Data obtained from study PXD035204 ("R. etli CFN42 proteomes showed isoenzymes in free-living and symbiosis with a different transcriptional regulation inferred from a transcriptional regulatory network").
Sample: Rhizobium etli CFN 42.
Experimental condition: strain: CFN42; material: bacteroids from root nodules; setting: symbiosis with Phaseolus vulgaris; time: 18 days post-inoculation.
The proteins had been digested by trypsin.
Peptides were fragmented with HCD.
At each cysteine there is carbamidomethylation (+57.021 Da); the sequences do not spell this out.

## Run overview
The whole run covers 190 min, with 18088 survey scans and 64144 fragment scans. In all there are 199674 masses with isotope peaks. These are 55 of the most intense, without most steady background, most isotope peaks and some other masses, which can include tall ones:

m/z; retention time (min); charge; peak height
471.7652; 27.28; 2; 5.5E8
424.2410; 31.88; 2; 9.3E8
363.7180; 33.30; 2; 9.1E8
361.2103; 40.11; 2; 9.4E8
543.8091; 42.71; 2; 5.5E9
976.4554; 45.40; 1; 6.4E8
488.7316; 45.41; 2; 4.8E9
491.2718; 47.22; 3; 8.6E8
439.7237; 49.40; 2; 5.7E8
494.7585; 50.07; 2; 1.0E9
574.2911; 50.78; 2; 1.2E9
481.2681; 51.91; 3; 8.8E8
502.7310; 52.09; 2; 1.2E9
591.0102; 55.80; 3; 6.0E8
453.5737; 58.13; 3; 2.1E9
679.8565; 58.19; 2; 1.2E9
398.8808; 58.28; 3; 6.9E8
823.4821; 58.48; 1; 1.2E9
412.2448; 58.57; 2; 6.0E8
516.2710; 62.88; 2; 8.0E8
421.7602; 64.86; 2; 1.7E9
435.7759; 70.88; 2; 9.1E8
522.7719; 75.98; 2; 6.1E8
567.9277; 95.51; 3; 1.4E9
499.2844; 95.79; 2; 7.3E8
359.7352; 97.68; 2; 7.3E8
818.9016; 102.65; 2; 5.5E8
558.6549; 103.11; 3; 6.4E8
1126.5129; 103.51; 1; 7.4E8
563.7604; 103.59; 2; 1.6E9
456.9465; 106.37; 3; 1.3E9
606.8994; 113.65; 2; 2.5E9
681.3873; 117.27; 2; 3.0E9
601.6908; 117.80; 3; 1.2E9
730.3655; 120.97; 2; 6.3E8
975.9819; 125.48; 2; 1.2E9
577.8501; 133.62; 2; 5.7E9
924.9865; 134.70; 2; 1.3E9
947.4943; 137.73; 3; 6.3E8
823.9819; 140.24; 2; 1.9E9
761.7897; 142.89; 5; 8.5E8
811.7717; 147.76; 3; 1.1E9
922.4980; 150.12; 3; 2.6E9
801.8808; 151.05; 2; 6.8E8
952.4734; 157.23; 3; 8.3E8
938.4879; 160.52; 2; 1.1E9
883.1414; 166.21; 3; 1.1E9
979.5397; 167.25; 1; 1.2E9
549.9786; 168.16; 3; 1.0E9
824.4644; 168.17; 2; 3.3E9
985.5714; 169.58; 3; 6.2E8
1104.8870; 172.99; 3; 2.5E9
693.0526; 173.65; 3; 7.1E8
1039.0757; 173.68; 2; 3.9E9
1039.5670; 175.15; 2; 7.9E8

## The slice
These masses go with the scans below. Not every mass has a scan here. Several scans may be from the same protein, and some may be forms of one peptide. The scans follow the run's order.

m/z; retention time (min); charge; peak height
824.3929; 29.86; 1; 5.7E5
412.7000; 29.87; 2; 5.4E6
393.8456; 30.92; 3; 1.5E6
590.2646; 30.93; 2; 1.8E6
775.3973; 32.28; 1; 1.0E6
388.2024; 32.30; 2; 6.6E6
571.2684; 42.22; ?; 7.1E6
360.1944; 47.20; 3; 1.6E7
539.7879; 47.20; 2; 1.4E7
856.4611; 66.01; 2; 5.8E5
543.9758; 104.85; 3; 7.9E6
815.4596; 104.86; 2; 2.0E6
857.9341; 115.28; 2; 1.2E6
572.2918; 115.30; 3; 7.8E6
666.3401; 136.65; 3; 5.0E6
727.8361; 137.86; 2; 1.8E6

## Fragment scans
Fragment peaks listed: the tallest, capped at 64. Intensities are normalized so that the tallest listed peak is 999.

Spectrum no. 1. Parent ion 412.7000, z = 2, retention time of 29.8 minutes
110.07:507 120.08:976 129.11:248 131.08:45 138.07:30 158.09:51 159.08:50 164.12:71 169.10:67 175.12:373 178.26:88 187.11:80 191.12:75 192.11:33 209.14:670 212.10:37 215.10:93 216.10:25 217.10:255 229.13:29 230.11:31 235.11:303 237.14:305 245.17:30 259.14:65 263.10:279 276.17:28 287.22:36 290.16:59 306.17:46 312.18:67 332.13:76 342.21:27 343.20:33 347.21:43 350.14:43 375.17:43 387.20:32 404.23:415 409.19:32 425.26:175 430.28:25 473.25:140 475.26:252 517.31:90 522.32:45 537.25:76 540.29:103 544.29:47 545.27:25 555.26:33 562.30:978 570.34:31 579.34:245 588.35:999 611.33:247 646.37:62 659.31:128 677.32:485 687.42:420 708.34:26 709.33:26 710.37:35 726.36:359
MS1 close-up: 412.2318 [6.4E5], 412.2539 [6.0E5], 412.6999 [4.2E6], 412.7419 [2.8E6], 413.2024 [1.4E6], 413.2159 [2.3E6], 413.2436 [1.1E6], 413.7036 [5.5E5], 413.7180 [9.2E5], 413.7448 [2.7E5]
Candidate sequences:
#1 FDSAGATR | almost certain
Protein: Multifunctional fusion protein (secD1, Q2KCI9)
Marked peaks:
562.30  y_6
120.08  Imm-F
677.32  y_7
404.23  y_4
175.12  y_1
235.11  a_2
263.10  b_2
475.26  y_5
659.31  y_7-H2O
332.13  b_3-H2O
259.14  y_2-NH3
158.09  y_1-NH3
159.08  internal SA
544.29  y_6-H2O
131.08  internal SA-CO
350.14  b_3
347.21  y_3
212.10  internal GAT-H2O
387.20  y_4-NH3
230.11  internal GAT
229.13  y_5-H2O²⁺
276.17  y_2
216.10  internal SAG
545.27  y_6-NH3
Further peaks fit a co-eluting peptide: VDADLHR, 2+, precursor 413.22. Ions: b_2 215.10, y_2 312.18, y_3 425.26, y_4 540.29, y_5 611.33, y_6 726.36

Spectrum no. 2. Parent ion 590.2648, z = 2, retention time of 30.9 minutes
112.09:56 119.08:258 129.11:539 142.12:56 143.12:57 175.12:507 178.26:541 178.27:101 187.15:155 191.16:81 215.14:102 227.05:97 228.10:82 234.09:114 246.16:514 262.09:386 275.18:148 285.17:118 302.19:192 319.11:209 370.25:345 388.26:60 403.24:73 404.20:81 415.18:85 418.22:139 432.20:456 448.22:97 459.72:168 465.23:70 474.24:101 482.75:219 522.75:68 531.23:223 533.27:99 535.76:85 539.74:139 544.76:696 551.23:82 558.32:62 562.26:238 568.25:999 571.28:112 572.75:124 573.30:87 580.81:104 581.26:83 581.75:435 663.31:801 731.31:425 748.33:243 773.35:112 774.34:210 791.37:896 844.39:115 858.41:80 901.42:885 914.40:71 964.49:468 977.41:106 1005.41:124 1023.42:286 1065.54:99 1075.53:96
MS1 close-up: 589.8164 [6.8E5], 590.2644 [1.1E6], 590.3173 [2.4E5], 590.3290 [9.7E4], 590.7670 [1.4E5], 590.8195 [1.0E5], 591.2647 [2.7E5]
Candidate sequences:
#1 TCGLCRPCR | almost certain
Protein: Probable alcohol dehydrogenase protein (RHE_CH02474, Q2K7D5)
Marked peaks:
901.42  y_7-NH3
175.12  y_1
432.20  y_3
581.75  parent-NH3²⁺
262.09  b_2
748.33  b_6
531.23  y_8-NH3²⁺
319.11  b_3
459.72  y_7²⁺
539.74  y_8²⁺
1005.41  b_8
844.39  y_6-NH3
234.09  a_2
571.28  y_4-NH3
977.41  a_8
415.18  y_3-NH3
581.26  parent-H2O²⁺
112.09  Imm-R-NH3

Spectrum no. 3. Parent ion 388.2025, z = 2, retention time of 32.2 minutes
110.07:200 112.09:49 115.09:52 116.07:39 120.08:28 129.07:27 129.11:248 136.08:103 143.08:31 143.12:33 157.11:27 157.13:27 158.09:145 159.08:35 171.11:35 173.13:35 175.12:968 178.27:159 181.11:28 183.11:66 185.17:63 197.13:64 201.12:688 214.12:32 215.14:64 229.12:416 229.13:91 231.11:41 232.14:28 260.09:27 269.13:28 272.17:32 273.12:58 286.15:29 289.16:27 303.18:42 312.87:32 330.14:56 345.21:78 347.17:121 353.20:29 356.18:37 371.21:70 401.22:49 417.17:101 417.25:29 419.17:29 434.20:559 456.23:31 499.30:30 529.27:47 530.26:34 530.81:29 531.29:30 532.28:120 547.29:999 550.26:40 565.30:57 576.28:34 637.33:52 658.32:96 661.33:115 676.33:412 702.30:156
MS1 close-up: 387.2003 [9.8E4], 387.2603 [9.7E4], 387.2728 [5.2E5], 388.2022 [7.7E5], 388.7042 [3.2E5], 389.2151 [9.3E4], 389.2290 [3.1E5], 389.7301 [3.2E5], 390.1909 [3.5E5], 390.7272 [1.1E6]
Candidate sequences:
#1 VEISGDR | highly likely
Protein: Multifunctional fusion protein (secD1, Q2KCI9)
Marked peaks:
547.29  y_5
175.12  y_1
201.12  a_2
434.20  y_4
229.12  b_2
676.33  y_6
158.09  y_1-NH3
347.17  y_3
417.17  y_4-NH3
658.32  y_6-H2O
273.12  y_2-NH3
330.14  y_3-NH3
112.09  Imm-R-NH3
529.27  y_5-H2O
530.26  y_5-NH3
260.09  internal SGD
157.11  y_1-H2O

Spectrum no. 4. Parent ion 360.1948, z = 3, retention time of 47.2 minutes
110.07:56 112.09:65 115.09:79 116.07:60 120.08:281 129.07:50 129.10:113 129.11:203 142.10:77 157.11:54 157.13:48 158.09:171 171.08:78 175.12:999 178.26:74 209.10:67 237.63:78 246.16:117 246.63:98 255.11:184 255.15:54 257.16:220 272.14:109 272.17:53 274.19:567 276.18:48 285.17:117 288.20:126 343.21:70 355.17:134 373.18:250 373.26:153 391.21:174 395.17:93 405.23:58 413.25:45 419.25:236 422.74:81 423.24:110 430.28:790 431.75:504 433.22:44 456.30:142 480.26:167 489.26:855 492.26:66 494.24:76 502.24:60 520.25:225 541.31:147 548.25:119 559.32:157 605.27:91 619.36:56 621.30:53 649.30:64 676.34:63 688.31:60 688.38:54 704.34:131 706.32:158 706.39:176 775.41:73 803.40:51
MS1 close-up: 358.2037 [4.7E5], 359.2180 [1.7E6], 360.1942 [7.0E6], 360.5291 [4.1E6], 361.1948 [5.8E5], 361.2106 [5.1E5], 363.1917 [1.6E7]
Candidate sequences:
#1 TDRFEGVVR | almost certain
Protein: Probable alcohol dehydrogenase protein (RHE_CH02474, Q2K7D5)
Marked peaks:
175.12  y_1
489.26  y_8²⁺
430.28  y_4
274.19  y_2
431.75  y_7²⁺
120.08  Imm-F
373.18  b_3
520.25  b_4
257.16  y_2-NH3
706.39  y_6
158.09  y_1-NH3
480.26  y_8-H2O²⁺
706.32  b_6
559.32  y_5
373.26  y_3
541.31  y_5-H2O
355.17  b_3-H2O
548.25  internal DRFE
423.24  y_7-NH3²⁺
272.14  internal DR
422.74  y_7-H2O²⁺
492.26  a_4
112.09  Imm-R-NH3
649.30  b_5
688.31  b_6-H2O
502.24  b_4-H2O
688.38  y_6-H2O
157.11  y_1-H2O
621.30  a_5
413.25  y_4-NH3
433.22  internal RFE

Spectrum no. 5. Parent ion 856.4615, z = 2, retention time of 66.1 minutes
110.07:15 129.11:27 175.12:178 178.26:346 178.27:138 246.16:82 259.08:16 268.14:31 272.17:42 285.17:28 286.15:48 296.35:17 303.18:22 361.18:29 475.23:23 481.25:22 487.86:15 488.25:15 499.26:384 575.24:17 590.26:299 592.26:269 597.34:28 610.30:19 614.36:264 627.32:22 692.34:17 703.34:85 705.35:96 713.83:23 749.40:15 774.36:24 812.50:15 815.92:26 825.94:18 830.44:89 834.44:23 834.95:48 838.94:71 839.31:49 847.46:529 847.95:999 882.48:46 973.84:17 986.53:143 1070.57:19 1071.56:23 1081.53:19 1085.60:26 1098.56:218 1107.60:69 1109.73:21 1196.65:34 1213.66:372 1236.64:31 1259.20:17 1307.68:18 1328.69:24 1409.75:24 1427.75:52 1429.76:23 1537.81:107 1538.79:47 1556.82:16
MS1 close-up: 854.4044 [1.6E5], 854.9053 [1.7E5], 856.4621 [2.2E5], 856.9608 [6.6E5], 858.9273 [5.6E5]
Candidate sequences:
#1 QRVDQVGVSEPTIQR | almost certain
Protein: Multifunctional fusion protein (secD1, Q2KCI9)
Marked peaks:
847.95  parent-NH3²⁺
847.46  parent-H2O²⁺
499.26  b_4
1213.66  y_11
614.36  y_5
1098.56  b_10
175.12  y_1
986.53  y_9
1537.81  b_14
830.44  y_7
1427.75  y_13
286.15  y_2-NH3
882.48  b_8
268.14  b_2-NH3
597.34  y_5-NH3
285.17  b_2
1085.60  y_10
1409.75  b_13
1328.69  y_12
1071.56  a_10 M+1
481.25  b_4-H2O
627.32  b_5
303.18  y_2
1081.53  b_10-NH3
610.30  b_5-NH3
1070.57  a_10

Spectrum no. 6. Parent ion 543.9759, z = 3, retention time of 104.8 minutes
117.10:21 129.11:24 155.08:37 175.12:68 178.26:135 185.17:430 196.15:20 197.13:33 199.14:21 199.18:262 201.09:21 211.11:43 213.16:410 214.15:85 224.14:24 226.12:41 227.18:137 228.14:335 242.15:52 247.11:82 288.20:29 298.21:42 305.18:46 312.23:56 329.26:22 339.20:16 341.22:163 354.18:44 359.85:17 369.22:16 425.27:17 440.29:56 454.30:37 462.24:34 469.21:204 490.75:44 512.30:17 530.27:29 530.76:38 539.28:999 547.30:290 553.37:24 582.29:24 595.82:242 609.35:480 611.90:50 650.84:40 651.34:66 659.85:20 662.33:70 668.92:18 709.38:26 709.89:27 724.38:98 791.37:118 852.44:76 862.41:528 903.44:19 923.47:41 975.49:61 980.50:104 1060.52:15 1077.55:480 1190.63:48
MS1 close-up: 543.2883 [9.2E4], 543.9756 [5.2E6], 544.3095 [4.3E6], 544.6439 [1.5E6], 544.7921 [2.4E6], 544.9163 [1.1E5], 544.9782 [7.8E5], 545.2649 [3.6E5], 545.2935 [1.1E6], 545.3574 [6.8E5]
Candidate sequences:
#1 VLVQLPGAQDPSHLR | almost certain
Protein: Multifunctional fusion protein (secD1, Q2KCI9)
Marked peaks:
539.28  y_10²⁺
609.35  y_5
1077.55  y_10
185.17  a_2
213.16  b_2
228.14  internal VQ
595.82  y_11²⁺
469.21  internal PGAQD
341.22  internal LVQ
980.50  y_9
724.38  y_6
214.15  internal QL-CO
852.44  y_7
175.12  y_1
651.34  y_12-NH3²⁺
440.29  b_4
312.23  b_3
242.15  internal QL
1190.63  y_11
305.18  y_5²⁺
354.18  y_6-NH3²⁺
490.75  y_9²⁺
923.47  y_8
226.12  internal PGA
650.84  y_12-H2O²⁺
530.76  y_10-NH3²⁺
155.08  internal PG
454.30  internal LVQL
462.24  y_8²⁺
530.27  y_10-H2O²⁺
288.20  y_2
709.89  y_13²⁺ M+1
709.38  y_13²⁺
553.37  b_5
659.85  y_12²⁺
425.27  y_3
512.30  y_4
339.20  internal QLP
1060.52  y_10-NH3

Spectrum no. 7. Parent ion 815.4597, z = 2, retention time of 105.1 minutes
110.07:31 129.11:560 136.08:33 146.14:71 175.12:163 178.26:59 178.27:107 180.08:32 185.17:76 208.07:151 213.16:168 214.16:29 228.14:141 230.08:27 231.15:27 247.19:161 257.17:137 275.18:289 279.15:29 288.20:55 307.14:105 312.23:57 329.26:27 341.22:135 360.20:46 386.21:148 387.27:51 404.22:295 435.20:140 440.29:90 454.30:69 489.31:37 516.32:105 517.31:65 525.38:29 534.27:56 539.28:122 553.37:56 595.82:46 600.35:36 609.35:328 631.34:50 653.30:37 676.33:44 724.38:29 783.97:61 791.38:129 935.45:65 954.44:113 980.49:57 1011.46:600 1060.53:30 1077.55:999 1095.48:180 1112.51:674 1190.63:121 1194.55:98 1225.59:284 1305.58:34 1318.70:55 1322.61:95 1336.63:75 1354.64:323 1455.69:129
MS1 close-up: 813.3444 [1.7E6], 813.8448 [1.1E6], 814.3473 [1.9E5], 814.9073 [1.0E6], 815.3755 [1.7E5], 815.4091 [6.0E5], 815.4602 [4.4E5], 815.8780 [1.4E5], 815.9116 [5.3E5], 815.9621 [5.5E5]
Same neutral mass as scan 6, in a different charge state and at about the same time. The peaks in common include scan 6's y_2, y_5, y_6, y_9, y_10, y_10²⁺, y_11 and y_11²⁺.
Candidate sequences:
#1 VLVQLPGAQDPSHLR | almost certain
Protein: Multifunctional fusion protein (secD1, Q2KCI9)
Marked peaks:
1077.55  y_10
609.35  y_5
213.16  b_2
175.12  y_1
341.22  internal LVQ
539.28  y_10²⁺
1190.63  y_11
440.29  b_4
185.17  a_2
454.30  internal LVQL
312.23  b_3
980.49  y_9
553.37  b_5
288.20  y_2
1318.70  y_12
595.82  y_11²⁺
110.07  Imm-H
724.38  y_6
525.38  a_5

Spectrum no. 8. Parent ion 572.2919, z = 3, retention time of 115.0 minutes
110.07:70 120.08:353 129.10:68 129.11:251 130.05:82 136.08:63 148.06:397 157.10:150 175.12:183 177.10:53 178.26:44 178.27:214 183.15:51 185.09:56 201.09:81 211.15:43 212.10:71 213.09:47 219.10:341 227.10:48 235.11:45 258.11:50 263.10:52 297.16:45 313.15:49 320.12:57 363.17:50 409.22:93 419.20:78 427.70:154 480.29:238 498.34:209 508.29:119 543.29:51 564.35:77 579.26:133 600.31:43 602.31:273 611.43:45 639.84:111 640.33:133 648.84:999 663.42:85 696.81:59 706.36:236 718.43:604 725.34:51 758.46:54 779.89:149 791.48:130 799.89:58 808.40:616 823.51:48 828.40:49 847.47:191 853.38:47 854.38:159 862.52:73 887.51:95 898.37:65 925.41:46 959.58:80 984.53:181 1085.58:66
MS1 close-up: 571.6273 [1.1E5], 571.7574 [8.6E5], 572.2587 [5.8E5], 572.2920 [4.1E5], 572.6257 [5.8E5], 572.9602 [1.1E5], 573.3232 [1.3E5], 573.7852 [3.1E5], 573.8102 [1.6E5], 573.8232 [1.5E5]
Candidate sequences:
#1 VGFDPNTHEPIVSFR | almost certain
Protein: Multifunctional fusion protein (secD1, Q2KCI9)
Marked peaks:
648.84  y_11²⁺
808.40  y_14²⁺
718.43  y_6
120.08  Imm-F
706.36  y_12²⁺
847.47  y_7
175.12  y_1
984.53  y_8
157.10  b_2
779.89  y_13²⁺
640.33  y_11-NH3²⁺
579.26  internal PNTHE
508.29  y_4
639.84  y_11-H2O²⁺
409.22  y_3
419.20  b_4
212.10  internal PN
110.07  Imm-H
129.10  a_2
1085.58  y_9
799.89  y_14-NH3²⁺
320.12  internal GFD
185.09  internal DP-CO
263.10  internal FD
183.15  internal PI-CO
543.29  y_9²⁺
313.15  internal PNT
227.10  internal EP
213.09  internal DP
235.11  internal SF
600.31  y_10²⁺
211.15  internal PI

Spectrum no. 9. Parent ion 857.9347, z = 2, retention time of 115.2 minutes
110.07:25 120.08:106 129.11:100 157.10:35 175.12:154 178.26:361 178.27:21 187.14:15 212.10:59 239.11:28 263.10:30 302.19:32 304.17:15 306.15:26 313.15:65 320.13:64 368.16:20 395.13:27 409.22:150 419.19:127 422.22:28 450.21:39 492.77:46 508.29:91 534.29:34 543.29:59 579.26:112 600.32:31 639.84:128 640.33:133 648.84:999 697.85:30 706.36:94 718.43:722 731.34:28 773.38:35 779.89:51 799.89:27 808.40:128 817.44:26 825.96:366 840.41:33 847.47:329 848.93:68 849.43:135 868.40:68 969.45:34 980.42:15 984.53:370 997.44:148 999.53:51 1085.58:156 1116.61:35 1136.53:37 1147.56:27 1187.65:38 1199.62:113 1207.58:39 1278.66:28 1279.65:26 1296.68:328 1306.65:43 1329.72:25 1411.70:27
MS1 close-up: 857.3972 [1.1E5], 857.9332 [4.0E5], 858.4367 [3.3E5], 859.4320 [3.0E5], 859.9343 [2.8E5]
Same neutral mass as scan 8, at another charge and at about the same time. Shared peaks include scan 8's y_8, y_9, y_9²⁺, y_10²⁺, y_11²⁺, y_12²⁺, y_13²⁺ and y_14²⁺.
Candidate sequences:
#1 VGFDPNTHEPIVSFR | almost certain
Protein: Multifunctional fusion protein (secD1, Q2KCI9)
Marked peaks:
648.84  y_11²⁺
718.43  y_6
984.53  y_8
847.47  y_7
1296.68  y_11
1085.58  y_9
175.12  y_1
409.22  y_3
997.44  b_9
849.43  parent-NH3²⁺
640.33  y_11-NH3²⁺
808.40  y_14²⁺
639.84  y_11-H2O²⁺
419.19  b_4
1199.62  y_10
579.26  internal PNTHE
120.08  Imm-F
706.36  y_12²⁺
508.29  y_4
868.40  b_8
848.93  parent-H2O²⁺
313.15  internal PNT
320.13  internal GFD
212.10  internal PN
543.29  y_9²⁺
779.89  y_13²⁺
492.77  y_8²⁺
1306.65  b_12
1207.58  b_11
450.21  internal PNTH
157.10  b_2
534.29  y_9-H2O²⁺
969.45  a_9
600.32  y_10²⁺
697.85  y_12-NH3²⁺
263.10  internal FD
1278.66  y_11-H2O
731.34  b_7
239.11  internal TH
1411.70  y_12
799.89  y_14-NH3²⁺
1279.65  y_11-NH3
110.07  Imm-H
368.16  internal THE
304.17  b_3

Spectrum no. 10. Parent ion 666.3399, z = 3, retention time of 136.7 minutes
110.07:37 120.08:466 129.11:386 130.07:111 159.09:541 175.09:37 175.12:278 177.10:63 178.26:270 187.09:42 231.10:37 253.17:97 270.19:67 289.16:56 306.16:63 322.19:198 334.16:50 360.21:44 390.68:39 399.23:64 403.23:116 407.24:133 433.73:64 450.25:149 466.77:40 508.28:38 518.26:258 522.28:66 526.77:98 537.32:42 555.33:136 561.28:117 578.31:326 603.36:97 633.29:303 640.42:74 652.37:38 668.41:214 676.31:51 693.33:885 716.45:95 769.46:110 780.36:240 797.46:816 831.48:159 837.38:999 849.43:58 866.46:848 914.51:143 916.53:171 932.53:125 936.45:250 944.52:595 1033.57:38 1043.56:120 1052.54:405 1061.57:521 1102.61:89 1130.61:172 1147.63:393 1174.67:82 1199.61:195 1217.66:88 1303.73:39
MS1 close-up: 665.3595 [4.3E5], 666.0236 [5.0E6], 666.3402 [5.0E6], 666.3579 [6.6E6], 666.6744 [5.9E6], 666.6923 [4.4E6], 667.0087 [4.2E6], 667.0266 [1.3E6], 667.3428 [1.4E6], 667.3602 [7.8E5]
Candidate sequences:
#1 GLVHPVIDTEVGFDDIDR | almost certain
Protein: Probable alcohol dehydrogenase protein (RHE_CH02474, Q2K7D5)
Marked peaks:
837.38  y_7
1061.57  b_10
120.08  Imm-F
633.29  y_5
175.12  y_1
518.26  y_4
936.45  y_8
780.36  y_6
831.48  b_8
914.51  b_9-H2O
407.24  b_4
932.53  b_9
1043.56  b_10-H2O
403.23  y_3
603.36  b_6
716.45  b_7
1217.66  b_12
522.28  b_10-H2O²⁺
466.77  b_9²⁺
390.68  y_6²⁺
1033.57  a_10
110.07  Imm-H

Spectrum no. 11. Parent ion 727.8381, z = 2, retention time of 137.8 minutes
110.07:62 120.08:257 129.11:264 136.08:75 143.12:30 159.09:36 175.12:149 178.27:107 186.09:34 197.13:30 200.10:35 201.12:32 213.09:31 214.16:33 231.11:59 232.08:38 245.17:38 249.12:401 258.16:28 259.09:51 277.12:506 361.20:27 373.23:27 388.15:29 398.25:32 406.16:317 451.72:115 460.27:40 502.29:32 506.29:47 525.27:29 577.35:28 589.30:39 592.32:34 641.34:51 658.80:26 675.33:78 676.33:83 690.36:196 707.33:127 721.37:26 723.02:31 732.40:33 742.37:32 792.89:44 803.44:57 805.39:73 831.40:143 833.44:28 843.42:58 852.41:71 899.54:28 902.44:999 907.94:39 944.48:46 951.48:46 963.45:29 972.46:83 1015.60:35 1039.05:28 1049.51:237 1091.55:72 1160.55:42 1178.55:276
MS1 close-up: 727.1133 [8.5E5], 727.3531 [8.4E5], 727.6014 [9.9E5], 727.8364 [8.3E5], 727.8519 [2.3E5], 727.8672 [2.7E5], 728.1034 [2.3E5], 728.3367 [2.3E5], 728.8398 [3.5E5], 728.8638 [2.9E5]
Candidate sequences:
#1 FEEFPDTEVWR | almost certain
Protein: Hypothetical conserved protein (RHE_PC00112, Q2K1F7)
Marked peaks:
902.44  y_7
277.12  b_2
249.12  a_2
406.16  b_3
1178.55  y_9
120.08  Imm-F
1049.51  y_8
690.36  y_5
175.12  y_1
451.72  y_7²⁺
805.39  y_6
259.09  internal EE
1160.55  y_9-H2O
460.27  y_3
159.09  Imm-W
213.09  internal PD
388.15  b_3-H2O
361.20  y_2

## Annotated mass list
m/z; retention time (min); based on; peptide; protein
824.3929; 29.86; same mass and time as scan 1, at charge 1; FDSAGATR; secD1
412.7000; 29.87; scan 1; FDSAGATR; secD1
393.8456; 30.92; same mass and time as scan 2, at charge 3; TCGLCRPCR; Probable alcohol dehydrogenase protein (Q2K7D5)
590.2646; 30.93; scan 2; TCGLCRPCR; Probable alcohol dehydrogenase protein (Q2K7D5)
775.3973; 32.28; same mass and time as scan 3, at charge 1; VEISGDR; secD1
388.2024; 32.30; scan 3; VEISGDR; secD1
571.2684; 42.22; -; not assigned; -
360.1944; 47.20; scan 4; TDRFEGVVR; Probable alcohol dehydrogenase protein (Q2K7D5)
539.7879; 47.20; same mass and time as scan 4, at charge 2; TDRFEGVVR; Probable alcohol dehydrogenase protein (Q2K7D5)
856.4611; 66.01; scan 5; QRVDQVGVSEPTIQR; secD1
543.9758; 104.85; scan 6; VLVQLPGAQDPSHLR; secD1
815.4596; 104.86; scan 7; VLVQLPGAQDPSHLR; secD1
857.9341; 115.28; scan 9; VGFDPNTHEPIVSFR; secD1
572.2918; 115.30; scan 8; VGFDPNTHEPIVSFR; secD1
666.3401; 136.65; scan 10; GLVHPVIDTEVGFDDIDR; Probable alcohol dehydrogenase protein (Q2K7D5)
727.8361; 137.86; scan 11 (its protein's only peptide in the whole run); FEEFPDTEVWR; Hypothetical conserved protein (Q2K1F7) (rests on one peptide)

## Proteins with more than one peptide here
- Scans 1, 3, 5, 6, 7, 8 and 9: 5 peptides of Multifunctional fusion protein (secD1, Q2KCI9). These scans cover residues 168-182, 188-202, 243-249 and 255-277 of its 849 residues.
- Scans 2, 4 and 10: 3 peptides of Probable alcohol dehydrogenase protein (RHE_CH02474, Q2K7D5). These scans cover residues 90-98, 219-227 and 306-323 of its 342 residues.